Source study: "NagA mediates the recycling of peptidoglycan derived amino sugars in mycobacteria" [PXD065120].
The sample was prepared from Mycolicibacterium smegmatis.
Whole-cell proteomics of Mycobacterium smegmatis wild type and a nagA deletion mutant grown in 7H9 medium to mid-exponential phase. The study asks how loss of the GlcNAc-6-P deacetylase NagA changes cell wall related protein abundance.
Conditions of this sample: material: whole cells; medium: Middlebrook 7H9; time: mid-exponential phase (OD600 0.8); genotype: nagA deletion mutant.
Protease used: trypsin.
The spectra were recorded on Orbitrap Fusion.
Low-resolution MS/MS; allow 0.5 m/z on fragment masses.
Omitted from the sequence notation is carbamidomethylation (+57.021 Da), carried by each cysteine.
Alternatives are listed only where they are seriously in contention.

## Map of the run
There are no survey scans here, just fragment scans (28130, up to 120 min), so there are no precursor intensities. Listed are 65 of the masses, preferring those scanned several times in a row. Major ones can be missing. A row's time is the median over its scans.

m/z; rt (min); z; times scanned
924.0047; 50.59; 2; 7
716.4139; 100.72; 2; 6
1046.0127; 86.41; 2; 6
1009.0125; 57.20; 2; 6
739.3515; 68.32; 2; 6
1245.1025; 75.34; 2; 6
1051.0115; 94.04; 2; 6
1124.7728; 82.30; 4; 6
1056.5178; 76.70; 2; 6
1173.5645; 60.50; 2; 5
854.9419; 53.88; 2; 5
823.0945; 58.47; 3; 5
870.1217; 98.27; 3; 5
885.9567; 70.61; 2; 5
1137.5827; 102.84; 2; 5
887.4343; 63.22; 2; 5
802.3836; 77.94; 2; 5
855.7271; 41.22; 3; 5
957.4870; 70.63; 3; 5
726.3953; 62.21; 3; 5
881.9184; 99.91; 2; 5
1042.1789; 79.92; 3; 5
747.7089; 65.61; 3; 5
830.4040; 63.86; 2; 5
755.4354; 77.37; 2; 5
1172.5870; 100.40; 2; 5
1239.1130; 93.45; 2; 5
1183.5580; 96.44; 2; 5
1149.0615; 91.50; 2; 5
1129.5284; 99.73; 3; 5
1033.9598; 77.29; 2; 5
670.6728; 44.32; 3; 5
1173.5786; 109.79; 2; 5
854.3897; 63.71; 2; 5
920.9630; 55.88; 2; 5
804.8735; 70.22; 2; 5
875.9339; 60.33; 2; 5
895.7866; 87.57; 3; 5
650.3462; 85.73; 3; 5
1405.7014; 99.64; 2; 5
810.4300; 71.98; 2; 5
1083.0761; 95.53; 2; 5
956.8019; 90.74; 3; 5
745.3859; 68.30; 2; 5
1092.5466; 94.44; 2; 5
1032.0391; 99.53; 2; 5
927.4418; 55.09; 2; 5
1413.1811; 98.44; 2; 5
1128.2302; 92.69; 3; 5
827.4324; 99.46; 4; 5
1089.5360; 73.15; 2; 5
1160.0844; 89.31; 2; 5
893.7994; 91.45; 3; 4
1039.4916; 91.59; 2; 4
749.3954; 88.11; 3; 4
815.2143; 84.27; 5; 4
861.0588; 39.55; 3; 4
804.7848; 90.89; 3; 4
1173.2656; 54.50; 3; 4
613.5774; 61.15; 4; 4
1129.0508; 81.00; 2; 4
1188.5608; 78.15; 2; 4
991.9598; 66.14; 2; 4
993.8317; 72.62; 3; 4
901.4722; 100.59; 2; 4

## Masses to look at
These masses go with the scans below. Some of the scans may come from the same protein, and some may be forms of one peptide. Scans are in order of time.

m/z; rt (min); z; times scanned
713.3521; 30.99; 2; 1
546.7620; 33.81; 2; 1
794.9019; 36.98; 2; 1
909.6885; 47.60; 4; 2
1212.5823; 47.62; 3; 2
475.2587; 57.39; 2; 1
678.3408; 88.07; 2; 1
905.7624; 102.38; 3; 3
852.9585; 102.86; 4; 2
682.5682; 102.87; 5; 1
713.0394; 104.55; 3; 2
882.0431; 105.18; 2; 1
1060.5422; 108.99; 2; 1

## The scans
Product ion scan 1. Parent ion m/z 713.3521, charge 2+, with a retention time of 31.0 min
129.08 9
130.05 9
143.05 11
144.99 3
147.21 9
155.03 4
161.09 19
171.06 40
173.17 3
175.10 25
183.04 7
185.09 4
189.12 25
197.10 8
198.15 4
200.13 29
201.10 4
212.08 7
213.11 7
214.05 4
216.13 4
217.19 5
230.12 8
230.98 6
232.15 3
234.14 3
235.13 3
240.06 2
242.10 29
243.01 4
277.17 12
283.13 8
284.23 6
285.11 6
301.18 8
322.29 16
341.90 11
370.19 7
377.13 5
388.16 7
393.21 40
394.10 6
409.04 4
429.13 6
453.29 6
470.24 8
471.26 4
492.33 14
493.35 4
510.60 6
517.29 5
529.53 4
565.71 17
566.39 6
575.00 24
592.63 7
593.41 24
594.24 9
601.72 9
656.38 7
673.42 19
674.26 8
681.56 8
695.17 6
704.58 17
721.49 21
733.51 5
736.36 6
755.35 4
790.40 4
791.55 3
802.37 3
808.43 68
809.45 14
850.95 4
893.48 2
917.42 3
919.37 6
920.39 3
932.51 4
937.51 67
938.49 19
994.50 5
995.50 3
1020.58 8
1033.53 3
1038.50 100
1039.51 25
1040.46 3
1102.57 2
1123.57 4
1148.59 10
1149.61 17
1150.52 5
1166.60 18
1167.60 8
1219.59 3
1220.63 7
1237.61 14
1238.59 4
Possible peptides:
1) STAQTESQTVAFR (prob. 0.99)
Identified fragments: 161.09 [a2], 171.06 [b2-H2O], 175.10 [y1], 189.12 [b2], 242.10 [b3-H2O], 322.29 [y2], 370.19 [b4-H2O], 388.16 [b4], 393.21 [y3], 394.10 [y3 isotope], 492.33 [y4], 493.35 [y4 isotope], 575.00 [y10-H2O++], 593.41 [y5], 594.24 [y5 isotope], 704.58 [parent-H2O++], 721.49 [y6], 790.40 [y7-H2O], 791.55 [y7-H2O isotope], 808.43 [y7], 809.45 [y7 isotope], 917.42 [b9-NH3], 937.51 [y8], 938.49 [y8 isotope], 1020.58 [y9-H2O], 1033.53 [b10], 1038.50 [y9], 1039.51 [y9 isotope], 1148.59 [y10-H2O], 1149.61 [y10-NH3], 1150.52 [y10-NH3 isotope], 1166.60 [y10], 1167.60 [y10 isotope], 1219.59 [y11-H2O], 1220.63 [y11-NH3], 1237.61 [y11], 1238.59 [y11 isotope]

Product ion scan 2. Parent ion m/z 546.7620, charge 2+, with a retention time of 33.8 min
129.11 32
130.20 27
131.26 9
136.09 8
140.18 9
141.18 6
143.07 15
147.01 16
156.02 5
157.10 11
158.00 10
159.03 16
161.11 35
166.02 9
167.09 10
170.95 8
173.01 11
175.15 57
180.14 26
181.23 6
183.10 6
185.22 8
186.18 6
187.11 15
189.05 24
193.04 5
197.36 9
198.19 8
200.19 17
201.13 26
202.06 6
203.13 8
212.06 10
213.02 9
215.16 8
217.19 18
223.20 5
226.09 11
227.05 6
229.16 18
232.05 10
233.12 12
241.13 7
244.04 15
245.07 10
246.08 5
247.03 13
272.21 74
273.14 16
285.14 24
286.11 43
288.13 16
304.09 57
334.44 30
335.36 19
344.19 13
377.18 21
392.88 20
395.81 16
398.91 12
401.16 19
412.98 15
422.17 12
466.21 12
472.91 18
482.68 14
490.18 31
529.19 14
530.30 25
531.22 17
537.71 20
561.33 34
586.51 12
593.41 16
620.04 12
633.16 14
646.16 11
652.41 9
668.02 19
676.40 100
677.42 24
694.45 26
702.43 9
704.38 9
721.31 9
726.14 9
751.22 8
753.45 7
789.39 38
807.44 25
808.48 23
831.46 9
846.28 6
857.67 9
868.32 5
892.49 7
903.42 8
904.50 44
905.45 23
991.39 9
Possible peptides:
1) TSDIDALSDR (prob. 0.99)
Identified fragments: 157.10 [y1-H2O], 161.11 [a2], 175.15 [y1], 189.05 [b2], 286.11 [b3-H2O], 304.09 [b3], 377.18 [y3], 490.18 [y4], 537.71 [parent-H2O++], 561.33 [y5], 676.40 [y6], 677.42 [y6 isotope], 789.39 [y7], 904.50 [y8], 905.45 [y8 isotope], 991.39 [y9]

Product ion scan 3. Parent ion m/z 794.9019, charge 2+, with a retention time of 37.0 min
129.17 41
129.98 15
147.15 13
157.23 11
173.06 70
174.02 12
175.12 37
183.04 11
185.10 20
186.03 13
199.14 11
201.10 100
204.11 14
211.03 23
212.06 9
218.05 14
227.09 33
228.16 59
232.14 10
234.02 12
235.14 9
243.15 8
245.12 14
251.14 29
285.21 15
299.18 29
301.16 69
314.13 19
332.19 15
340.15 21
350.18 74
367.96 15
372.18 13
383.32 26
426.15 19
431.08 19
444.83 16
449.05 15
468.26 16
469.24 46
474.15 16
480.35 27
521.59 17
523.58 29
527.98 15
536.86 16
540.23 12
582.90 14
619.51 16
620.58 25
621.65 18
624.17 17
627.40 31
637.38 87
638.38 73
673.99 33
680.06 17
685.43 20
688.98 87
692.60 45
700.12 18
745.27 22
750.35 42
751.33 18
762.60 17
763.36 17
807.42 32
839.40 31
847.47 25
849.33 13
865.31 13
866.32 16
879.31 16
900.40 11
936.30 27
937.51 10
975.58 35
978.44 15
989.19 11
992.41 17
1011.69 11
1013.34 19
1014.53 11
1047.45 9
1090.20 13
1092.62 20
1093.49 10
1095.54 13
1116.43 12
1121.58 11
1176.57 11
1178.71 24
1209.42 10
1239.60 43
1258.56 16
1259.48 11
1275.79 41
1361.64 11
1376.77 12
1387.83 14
Possible peptides:
1) EALPELAGSHDPAPGK (prob. 0.99)
Identified fragments: 129.17 [y1-H2O], 147.15 [y1], 173.06 [a2], 183.04 [b2-H2O], 201.10 [b2], 204.11 [y2], 301.16 [y3], 314.13 [b3], 372.18 [y4], 469.24 [y5], 540.23 [b5], 865.31 [y9], 936.30 [y10], 1178.71 [y12], 1258.56 [y13-NH3], 1259.48 [y13-NH3 isotope], 1275.79 [y13]

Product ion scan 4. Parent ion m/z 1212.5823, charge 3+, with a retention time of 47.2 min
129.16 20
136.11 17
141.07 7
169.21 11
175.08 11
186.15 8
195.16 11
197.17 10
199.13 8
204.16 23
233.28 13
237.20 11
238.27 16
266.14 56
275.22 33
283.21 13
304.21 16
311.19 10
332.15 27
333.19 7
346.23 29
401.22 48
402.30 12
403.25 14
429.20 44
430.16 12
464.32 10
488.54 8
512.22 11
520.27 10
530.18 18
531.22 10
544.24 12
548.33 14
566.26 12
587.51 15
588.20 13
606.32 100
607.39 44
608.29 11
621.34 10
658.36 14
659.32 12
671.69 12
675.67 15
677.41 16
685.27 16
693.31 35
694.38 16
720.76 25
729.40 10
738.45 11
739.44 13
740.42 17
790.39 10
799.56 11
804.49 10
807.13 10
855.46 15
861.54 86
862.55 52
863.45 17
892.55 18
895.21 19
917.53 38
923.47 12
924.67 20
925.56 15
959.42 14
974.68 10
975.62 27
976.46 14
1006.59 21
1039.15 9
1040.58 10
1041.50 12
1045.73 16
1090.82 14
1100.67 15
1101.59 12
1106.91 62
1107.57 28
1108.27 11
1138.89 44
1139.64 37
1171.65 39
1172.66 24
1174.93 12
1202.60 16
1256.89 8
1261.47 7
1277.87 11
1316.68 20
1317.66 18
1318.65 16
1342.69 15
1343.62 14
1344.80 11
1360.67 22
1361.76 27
Possible peptides:
1) KVVHTSSGGSVYGTPPAYPTSEDM(ox)PVNPASPYAAGK (prob. 0.99)
Identified fragments: 129.16 [y1-H2O], 136.11 [Imm-Y], 186.15 [y2-H2O], 204.16 [y2], 275.22 [y3], 283.21 [b5++], 346.23 [y4], 464.32 [b4], 488.54 [y10++], 520.27 [b11++], 548.33 [b5-NH3], 606.32 [y6], 607.39 [y6 isotope], 693.31 [y7], 694.38 [y7 isotope], 739.44 [b7], 861.54 [y9], 862.55 [y9 isotope], 895.21 [b18++], 923.47 [b10-NH3], 924.67 [y18++], 975.62 [y10], 976.46 [y10 isotope], 1041.50 [y20++], 1138.89 [y22++], 1171.65 [y12], 1172.66 [y12 isotope], 1202.60 [b12], 1318.65 [y13], 1342.69 [b14-H2O], 1343.62 [b14-H2O isotope], 1360.67 [b14]

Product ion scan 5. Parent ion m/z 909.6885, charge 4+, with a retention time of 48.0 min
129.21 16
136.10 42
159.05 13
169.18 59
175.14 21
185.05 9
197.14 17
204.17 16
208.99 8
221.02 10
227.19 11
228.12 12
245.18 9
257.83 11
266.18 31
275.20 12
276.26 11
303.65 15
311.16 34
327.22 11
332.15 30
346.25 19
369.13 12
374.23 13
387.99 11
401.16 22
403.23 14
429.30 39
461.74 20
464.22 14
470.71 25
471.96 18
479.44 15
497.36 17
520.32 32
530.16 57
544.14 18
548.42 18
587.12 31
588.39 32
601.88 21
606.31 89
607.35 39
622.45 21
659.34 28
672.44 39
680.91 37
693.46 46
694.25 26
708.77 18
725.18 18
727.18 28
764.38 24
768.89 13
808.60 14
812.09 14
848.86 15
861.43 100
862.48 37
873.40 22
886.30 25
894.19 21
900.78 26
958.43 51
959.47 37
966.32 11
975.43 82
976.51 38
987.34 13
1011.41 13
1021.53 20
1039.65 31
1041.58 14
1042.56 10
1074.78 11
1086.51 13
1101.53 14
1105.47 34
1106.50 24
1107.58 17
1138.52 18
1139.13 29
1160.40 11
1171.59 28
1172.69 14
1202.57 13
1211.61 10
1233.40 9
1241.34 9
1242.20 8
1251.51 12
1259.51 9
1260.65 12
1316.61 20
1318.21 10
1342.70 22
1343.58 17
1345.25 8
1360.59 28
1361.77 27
Same neutral mass as scan 4, at another charge. Recurring here: scan 4's y4, y6, y7, y9, y10, y12, y20++ and y22++.
Possible peptides:
1) KVVHTSSGGSVYGTPPAYPTSEDM(ox)PVNPASPYAAGK (prob. 0.99)
Identified fragments: 136.10 [Imm-Y], 204.17 [y2], 228.12 [b2], 275.20 [y3], 327.22 [b3], 346.25 [y4], 464.22 [b4], 470.71 [b10++], 520.32 [b11++], 588.39 [y6-H2O], 601.88 [b12++], 606.31 [y6], 607.35 [y6 isotope], 680.91 [b14++], 693.46 [y7], 764.38 [y8], 861.43 [y9], 862.48 [y9 isotope], 958.43 [b28+++ or y10-NH3], 975.43 [y10], 976.51 [y10 isotope], 1021.53 [b11-H2O], 1039.65 [b11], 1041.58 [y20++], 1138.52 [y22++], 1171.59 [y12], 1172.69 [y12 isotope], 1202.57 [b12], 1233.40 [b24++], 1259.51 [b13], 1342.70 [b14-H2O], 1343.58 [b14-H2O isotope], 1360.59 [b14], 1361.77 [b14 isotope]

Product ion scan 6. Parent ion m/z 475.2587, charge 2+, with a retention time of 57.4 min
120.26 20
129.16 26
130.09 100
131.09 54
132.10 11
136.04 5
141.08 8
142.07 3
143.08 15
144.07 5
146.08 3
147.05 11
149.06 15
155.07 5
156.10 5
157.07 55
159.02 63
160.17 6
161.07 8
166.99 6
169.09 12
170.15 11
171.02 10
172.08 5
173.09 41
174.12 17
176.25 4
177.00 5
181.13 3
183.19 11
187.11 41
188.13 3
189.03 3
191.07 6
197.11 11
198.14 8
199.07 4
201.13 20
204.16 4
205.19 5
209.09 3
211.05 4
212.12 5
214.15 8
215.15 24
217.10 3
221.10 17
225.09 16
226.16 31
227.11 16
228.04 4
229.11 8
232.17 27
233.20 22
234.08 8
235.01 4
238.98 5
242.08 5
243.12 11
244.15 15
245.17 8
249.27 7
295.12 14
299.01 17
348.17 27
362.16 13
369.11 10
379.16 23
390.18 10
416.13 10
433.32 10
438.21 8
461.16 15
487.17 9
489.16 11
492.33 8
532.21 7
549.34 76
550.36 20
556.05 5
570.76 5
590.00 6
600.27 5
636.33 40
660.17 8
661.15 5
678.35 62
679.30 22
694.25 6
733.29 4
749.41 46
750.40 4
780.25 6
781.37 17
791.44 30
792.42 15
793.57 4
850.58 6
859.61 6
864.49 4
Possible peptides:
1) SALEGLGFR (prob. 0.98)
Identified fragments: 141.08 [b2-H2O], 157.07 [y1-H2O], 159.02 [b2], 244.15 [a3], 362.16 [y3-NH3], 379.16 [y3], 492.33 [y4], 549.34 [y5], 550.36 [y5 isotope], 678.35 [y6], 679.30 [y6 isotope], 791.44 [y7], 792.42 [y7 isotope]

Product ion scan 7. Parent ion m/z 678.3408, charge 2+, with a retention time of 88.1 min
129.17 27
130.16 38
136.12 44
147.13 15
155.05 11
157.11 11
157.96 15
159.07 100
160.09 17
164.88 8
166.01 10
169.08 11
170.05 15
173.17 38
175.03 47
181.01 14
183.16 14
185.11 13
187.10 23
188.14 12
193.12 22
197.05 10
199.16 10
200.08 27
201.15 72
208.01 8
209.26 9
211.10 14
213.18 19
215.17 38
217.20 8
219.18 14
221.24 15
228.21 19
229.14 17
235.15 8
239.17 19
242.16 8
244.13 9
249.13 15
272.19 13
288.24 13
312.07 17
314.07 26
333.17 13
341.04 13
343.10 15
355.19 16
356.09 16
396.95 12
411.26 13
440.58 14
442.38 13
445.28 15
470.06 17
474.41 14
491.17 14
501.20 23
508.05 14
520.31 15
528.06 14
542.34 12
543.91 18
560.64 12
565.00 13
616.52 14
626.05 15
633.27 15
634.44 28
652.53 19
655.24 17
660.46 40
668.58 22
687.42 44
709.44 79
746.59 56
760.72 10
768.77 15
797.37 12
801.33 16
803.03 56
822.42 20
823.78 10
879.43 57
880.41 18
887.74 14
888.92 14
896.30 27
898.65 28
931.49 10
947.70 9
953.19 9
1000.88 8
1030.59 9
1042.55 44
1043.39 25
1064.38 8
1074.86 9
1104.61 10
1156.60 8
Possible peptides:
1) AEIYGIGGSWFR (prob. 0.99)
Identified fragments: 136.12 [Imm-Y], 157.11 [y1-H2O], 159.07 [Imm-W], 173.17 [a2], 175.03 [y1], 183.16 [b2-H2O], 201.15 [b2], 314.07 [b3], 652.53 [y5], 709.44 [y6], 822.42 [y7], 879.43 [y8], 880.41 [y8 isotope], 1042.55 [y9], 1043.39 [y9 isotope]

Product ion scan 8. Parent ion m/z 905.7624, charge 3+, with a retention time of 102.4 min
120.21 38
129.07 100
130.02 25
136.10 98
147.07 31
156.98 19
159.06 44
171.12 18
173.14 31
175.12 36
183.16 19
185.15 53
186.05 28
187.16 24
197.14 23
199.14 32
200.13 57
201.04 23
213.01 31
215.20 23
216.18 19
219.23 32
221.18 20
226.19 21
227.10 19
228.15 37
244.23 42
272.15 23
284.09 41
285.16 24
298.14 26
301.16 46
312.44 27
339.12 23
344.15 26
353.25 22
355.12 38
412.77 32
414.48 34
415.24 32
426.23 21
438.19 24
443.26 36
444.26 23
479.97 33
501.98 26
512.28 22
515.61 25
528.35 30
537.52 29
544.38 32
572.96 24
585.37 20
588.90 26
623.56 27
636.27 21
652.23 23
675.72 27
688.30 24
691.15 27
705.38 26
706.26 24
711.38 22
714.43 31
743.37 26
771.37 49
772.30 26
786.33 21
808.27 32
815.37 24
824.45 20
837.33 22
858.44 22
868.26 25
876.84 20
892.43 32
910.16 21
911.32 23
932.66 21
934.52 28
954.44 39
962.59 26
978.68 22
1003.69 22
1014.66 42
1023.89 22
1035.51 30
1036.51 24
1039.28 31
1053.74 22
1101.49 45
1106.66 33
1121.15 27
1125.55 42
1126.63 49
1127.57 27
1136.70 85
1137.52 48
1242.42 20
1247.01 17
Possible peptides:
1) AGDWKPLADFYTEDATYGWNIGPK (prob. 0.99)
Identified fragments: 120.21 [Imm-F], 129.07 [b2], 136.10 [Imm-Y], 147.07 [y1], 159.06 [Imm-W], 226.19 [y2-H2O or b3-H2O], 244.23 [y2], 301.16 [y3], 414.48 [y4], 528.35 [y5], 675.72 [y12++], 714.43 [y6], 771.37 [y7], 772.30 [y7 isotope], 808.27 [y14++], 934.52 [y8], 954.44 [b9], 1035.51 [y9], 1036.51 [y9 isotope], 1101.49 [b10], 1106.66 [y10]

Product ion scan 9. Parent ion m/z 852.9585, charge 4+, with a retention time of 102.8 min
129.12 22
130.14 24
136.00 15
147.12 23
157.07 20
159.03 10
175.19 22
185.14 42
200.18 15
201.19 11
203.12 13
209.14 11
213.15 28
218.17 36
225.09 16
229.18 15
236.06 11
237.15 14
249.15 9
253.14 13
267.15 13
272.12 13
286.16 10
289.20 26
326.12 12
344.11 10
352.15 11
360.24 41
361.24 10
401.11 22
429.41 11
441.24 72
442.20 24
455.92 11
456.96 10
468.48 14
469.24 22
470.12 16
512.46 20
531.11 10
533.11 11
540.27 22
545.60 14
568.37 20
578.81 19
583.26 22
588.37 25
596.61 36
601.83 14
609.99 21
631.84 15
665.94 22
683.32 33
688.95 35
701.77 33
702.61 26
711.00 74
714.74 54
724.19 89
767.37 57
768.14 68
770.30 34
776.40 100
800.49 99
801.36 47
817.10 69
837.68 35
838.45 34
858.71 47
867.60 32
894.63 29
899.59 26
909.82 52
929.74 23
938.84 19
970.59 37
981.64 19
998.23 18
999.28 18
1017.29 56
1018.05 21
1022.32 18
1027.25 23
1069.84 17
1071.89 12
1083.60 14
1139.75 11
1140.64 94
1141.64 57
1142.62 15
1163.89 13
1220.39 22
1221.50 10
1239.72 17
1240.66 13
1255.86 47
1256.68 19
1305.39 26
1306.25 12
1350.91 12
Possible peptides:
1) TTEHVDARPALASALVTAIDHVGIAVPDLDAAAK (prob. 0.99)
Identified fragments: 129.12 [y1-H2O], 130.14 [y1-NH3], 147.12 [y1], 175.19 [a2], 185.14 [b2-H2O], 200.18 [y2-H2O], 203.12 [b2], 218.17 [y2], 289.20 [y3], 352.15 [y7++], 360.24 [y4], 361.24 [y4 isotope], 455.92 [b8++], 469.24 [b4], 568.37 [b5], 588.37 [y6], 631.84 [b12++], 683.32 [b6], 688.95 [y14++], 711.00 [b14++], 724.19 [b21+++], 767.37 [b15++], 776.40 [b23+++], 800.49 [y8], 801.36 [y8 isotope], 817.10 [b16++], 867.60 [b17++], 899.59 [y9], 909.82 [y28+++], 938.84 [y19++], 970.59 [y10], 1017.29 [b20++], 1083.60 [y11], 1140.64 [y12], 1141.64 [y12 isotope], 1163.89 [b23++], 1220.39 [b24++], 1239.72 [y13], 1240.66 [y13 isotope], 1255.86 [b25++], 1305.39 [b26++]

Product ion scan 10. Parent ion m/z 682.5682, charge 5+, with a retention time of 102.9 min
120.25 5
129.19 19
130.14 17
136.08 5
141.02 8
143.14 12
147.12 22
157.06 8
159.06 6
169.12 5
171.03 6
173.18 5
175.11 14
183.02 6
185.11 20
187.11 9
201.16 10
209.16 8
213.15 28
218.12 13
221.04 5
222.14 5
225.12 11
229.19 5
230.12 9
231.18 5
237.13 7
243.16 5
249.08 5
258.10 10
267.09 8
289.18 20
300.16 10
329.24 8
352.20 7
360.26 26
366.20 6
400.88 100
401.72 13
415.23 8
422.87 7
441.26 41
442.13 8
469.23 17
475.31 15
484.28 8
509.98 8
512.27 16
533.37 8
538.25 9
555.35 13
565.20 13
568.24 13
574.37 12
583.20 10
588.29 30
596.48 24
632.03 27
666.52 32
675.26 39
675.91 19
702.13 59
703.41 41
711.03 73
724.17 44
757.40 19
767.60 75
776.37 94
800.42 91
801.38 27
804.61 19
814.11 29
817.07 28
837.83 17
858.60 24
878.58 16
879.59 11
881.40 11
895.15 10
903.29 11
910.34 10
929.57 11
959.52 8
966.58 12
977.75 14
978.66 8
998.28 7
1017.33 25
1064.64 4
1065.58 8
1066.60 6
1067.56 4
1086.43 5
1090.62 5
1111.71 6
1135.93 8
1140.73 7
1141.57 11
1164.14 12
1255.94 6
The same neutral mass as scan 9, at another charge and at about the same time. Shared peaks include scan 9's y1, y2, y3, y4, y6, y7++, y8 and y12.
Possible peptides:
1) TTEHVDARPALASALVTAIDHVGIAVPDLDAAAK (prob. 0.99)
Identified fragments: 147.12 [y1], 175.11 [a2], 185.11 [b2-H2O], 201.16 [y2-NH3], 218.12 [y2], 289.18 [y3], 352.20 [y7++], 360.26 [y4], 400.88 [y8++], 441.26 [a4], 469.23 [b4], 475.31 [y5], 568.24 [b5], 588.29 [y6], 596.48 [b11++], 632.03 [b12++], 675.26 [b13++], 703.41 [y7], 711.03 [b14++], 724.17 [b21+++], 757.40 [b22+++], 767.60 [b15++], 776.37 [b23+++], 800.42 [y8], 801.38 [y8 isotope], 814.11 [b24+++], 817.07 [b16++], 858.60 [b17-H2O++], 910.34 [b8], 959.52 [b19++], 1017.33 [b20++ or b30+++], 1140.73 [y12], 1255.94 [b25++]

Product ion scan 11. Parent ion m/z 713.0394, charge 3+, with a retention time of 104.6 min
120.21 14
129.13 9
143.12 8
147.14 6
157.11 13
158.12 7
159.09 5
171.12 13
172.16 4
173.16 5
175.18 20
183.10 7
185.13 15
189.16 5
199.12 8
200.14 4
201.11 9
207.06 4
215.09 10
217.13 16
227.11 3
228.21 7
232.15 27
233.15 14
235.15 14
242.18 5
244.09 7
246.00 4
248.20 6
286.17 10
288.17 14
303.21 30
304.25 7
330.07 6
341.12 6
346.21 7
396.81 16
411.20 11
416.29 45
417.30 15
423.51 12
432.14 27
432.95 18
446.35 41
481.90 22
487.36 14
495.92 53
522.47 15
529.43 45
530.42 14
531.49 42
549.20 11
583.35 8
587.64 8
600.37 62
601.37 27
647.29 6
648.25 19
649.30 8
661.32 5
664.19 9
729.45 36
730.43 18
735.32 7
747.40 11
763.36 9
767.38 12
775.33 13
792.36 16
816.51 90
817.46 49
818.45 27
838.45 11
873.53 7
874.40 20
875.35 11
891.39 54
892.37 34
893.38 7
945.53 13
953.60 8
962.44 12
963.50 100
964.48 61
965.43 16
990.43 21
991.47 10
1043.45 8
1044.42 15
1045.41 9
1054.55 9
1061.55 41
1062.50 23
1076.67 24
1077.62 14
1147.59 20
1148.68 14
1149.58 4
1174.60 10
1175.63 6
Possible peptides:
1) QDPHGEAGVVAIFSEALLAGR (prob. 0.99)
Identified fragments: 120.21 [Imm-F], 157.11 [y1-H2O], 175.18 [y1], 227.11 [b2-NH3], 232.15 [y2], 244.09 [b2], 286.17 [y3-NH3], 303.21 [y3], 341.12 [b3], 396.81 [b8++], 416.29 [y4], 417.30 [y4 isotope], 446.35 [b9++], 495.92 [b10++], 522.47 [b11-H2O++], 529.43 [y5], 530.42 [y5 isotope], 531.49 [b11++], 583.35 [y6-NH3], 600.37 [y6], 601.37 [y6 isotope], 647.29 [b6-NH3], 661.32 [b13++], 664.19 [b6], 729.45 [y7], 730.43 [y7 isotope], 735.32 [b7], 775.33 [b8-NH3], 792.36 [b8], 816.51 [y8], 817.46 [y8 isotope], 874.40 [b9-NH3], 875.35 [b9-NH3 isotope], 891.39 [b9], 892.37 [b9 isotope], 945.53 [y9-H2O], 953.60 [b19++], 963.50 [y9], 964.48 [y9 isotope], 990.43 [b10], 991.47 [b10 isotope], 1061.55 [b11], 1062.50 [b11 isotope], 1076.67 [y10], 1077.62 [y10 isotope], 1147.59 [y11], 1148.68 [y11 isotope], 1174.60 [b12], 1175.63 [b12 isotope]

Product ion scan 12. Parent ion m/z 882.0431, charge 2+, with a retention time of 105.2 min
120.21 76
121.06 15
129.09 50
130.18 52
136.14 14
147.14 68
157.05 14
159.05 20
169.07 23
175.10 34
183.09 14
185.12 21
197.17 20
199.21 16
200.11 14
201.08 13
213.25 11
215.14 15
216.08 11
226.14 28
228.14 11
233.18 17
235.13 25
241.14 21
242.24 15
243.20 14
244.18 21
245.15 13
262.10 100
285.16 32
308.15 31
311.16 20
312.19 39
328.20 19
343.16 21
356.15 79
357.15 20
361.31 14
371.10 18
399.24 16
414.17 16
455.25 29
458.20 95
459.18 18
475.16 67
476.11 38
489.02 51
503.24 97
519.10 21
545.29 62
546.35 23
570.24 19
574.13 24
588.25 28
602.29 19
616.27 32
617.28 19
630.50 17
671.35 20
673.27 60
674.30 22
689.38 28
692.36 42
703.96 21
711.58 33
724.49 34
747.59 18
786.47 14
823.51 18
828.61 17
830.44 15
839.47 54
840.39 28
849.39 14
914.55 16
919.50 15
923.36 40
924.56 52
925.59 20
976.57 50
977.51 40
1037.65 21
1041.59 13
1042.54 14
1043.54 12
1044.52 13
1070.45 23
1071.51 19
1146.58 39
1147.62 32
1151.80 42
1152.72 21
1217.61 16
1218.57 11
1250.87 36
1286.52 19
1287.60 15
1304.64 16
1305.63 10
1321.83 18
Possible peptides:
1) LEQAAVNLTVPILLIR (prob. 0.90)
Identified fragments: 175.10 [y1], 215.14 [a2], 343.16 [a3], 371.10 [b3], 414.17 [a4], 724.49 [y6], 823.51 [y7], 839.47 [b8], 840.39 [b8 isotope], 924.56 [y8], 925.59 [y8 isotope], 1037.65 [y9], 1151.80 [y10], 1152.72 [y10 isotope], 1250.87 [y11], 1321.83 [y12]

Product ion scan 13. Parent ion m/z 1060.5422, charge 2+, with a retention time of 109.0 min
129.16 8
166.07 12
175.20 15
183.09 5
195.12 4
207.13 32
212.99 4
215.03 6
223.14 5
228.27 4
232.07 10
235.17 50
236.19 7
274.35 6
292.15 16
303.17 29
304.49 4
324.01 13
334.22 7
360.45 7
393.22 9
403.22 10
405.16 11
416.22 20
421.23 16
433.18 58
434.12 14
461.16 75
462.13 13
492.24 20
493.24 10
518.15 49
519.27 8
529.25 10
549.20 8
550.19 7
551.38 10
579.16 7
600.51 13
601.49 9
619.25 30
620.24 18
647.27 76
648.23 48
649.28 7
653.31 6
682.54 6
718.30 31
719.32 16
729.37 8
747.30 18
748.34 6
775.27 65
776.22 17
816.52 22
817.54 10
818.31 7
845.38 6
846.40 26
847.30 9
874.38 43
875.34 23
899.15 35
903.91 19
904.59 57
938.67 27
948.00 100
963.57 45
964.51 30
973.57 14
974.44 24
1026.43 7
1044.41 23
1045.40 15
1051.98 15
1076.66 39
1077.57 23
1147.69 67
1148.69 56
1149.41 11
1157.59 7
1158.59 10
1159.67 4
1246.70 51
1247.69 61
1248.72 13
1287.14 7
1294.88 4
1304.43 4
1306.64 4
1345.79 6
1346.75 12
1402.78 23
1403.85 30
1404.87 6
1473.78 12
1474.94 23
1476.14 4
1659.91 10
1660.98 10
Compared with scan 11, this peptide measures about 17.03 Da lighter. Shared peaks include scan 11's y4, y5, y6, y7, y8, y9, y10 and y11. Shifted by that mass: that scan's b3 to 324.01, b6 to 647.27, b7 to 718.30, b8 to 775.27, b9 to 874.38.
Possible peptides:
1) (pyro)-QDPHGEAGVVAIFSEALLAGR (prob. 0.99)
Identified fragments: 175.20 [y1], 215.03 [y2-NH3], 232.07 [y2], 303.17 [y3], 324.01 [b3], 416.22 [y4], 433.18 [a4], 461.16 [b4], 462.13 [b4 isotope], 518.15 [b5], 519.27 [b5 isotope], 529.25 [y5], 600.51 [y6], 619.25 [a6], 647.27 [b6], 718.30 [b7], 719.32 [b7 isotope], 729.37 [y7], 747.30 [a8], 775.27 [b8], 776.22 [b8 isotope], 816.52 [y8], 817.54 [y8 isotope], 846.40 [a9], 874.38 [b9], 875.34 [b9 isotope], 899.15 [y18++], 938.67 [y19-H2O++], 948.00 [y19++], 963.57 [y9], 964.51 [y9 isotope], 973.57 [b10 or b20++], 1026.43 [b11-H2O], 1044.41 [b11], 1045.40 [b11 isotope], 1076.66 [y10], 1077.57 [y10 isotope], 1147.69 [y11], 1148.69 [y11 isotope], 1157.59 [b12], 1246.70 [y12], 1345.79 [y13], 1402.78 [y14], 1473.78 [y15], 1659.91 [y17], 1660.98 [y17 isotope]

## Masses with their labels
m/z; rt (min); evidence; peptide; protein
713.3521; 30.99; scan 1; STAQTESQTVAFR; Hydrolase, alpha/beta fold family protein (A0R2R7)
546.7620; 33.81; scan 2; TSDIDALSDR; Methylmalonyl CoA epimerase (I7G6C1)
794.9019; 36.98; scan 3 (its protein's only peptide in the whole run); EALPELAGSHDPAPGK; Winged helix DNA-binding domain-containing protein (A0QYW0) (rests on one peptide)
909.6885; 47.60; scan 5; KVVHTSSGGSVYGTPPAYPTSEDM(ox)PVNPASPYAAGK; MSMEG_6142
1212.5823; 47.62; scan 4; KVVHTSSGGSVYGTPPAYPTSEDM(ox)PVNPASPYAAGK; MSMEG_6142
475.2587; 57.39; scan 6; SALEGLGFR; SalK (A0QXC6)
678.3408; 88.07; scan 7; AEIYGIGGSWFR; SnoaL-like domain-containing protein (I7GEZ8)
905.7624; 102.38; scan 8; AGDWKPLADFYTEDATYGWNIGPK; SnoaL-like domain-containing protein (I7GEZ8)
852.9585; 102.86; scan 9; TTEHVDARPALASALVTAIDHVGIAVPDLDAAAK; Methylmalonyl CoA epimerase (I7G6C1)
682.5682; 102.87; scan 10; TTEHVDARPALASALVTAIDHVGIAVPDLDAAAK; Methylmalonyl CoA epimerase (I7G6C1)
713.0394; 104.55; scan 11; QDPHGEAGVVAIFSEALLAGR; MSMEG_6142
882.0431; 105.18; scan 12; LEQAAVNLTVPILLIR; Hydrolase, alpha/beta fold family protein (A0R2R7)
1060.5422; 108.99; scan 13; (pyro)-QDPHGEAGVVAIFSEALLAGR; MSMEG_6142

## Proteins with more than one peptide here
- Scans 1 and 12: 2 peptides of Hydrolase, alpha/beta fold family protein (MSMEG_5209, A0R2R7). These scans cover residues 2-14 and 220-235 of its 287 residues.
- Scans 2, 9 and 10: 2 peptides of Methylmalonyl CoA epimerase (MSMEI_4794, I7G6C1). These scans cover residues 2-35 and 103-112 of its 157 residues.
- Scans 4, 5, 11 and 13: 2 peptides of UDP-glucose 4-epimerase (MSMEG_6142, A0R5C5). These scans cover residues 115-150 and 181-201 of its 313 residues.
- Scans 7 and 8: 2 peptides of SnoaL-like domain-containing protein (MSMEI_5706, I7GEZ8). These scans cover residues 29-52 and 110-121 of its 184 residues.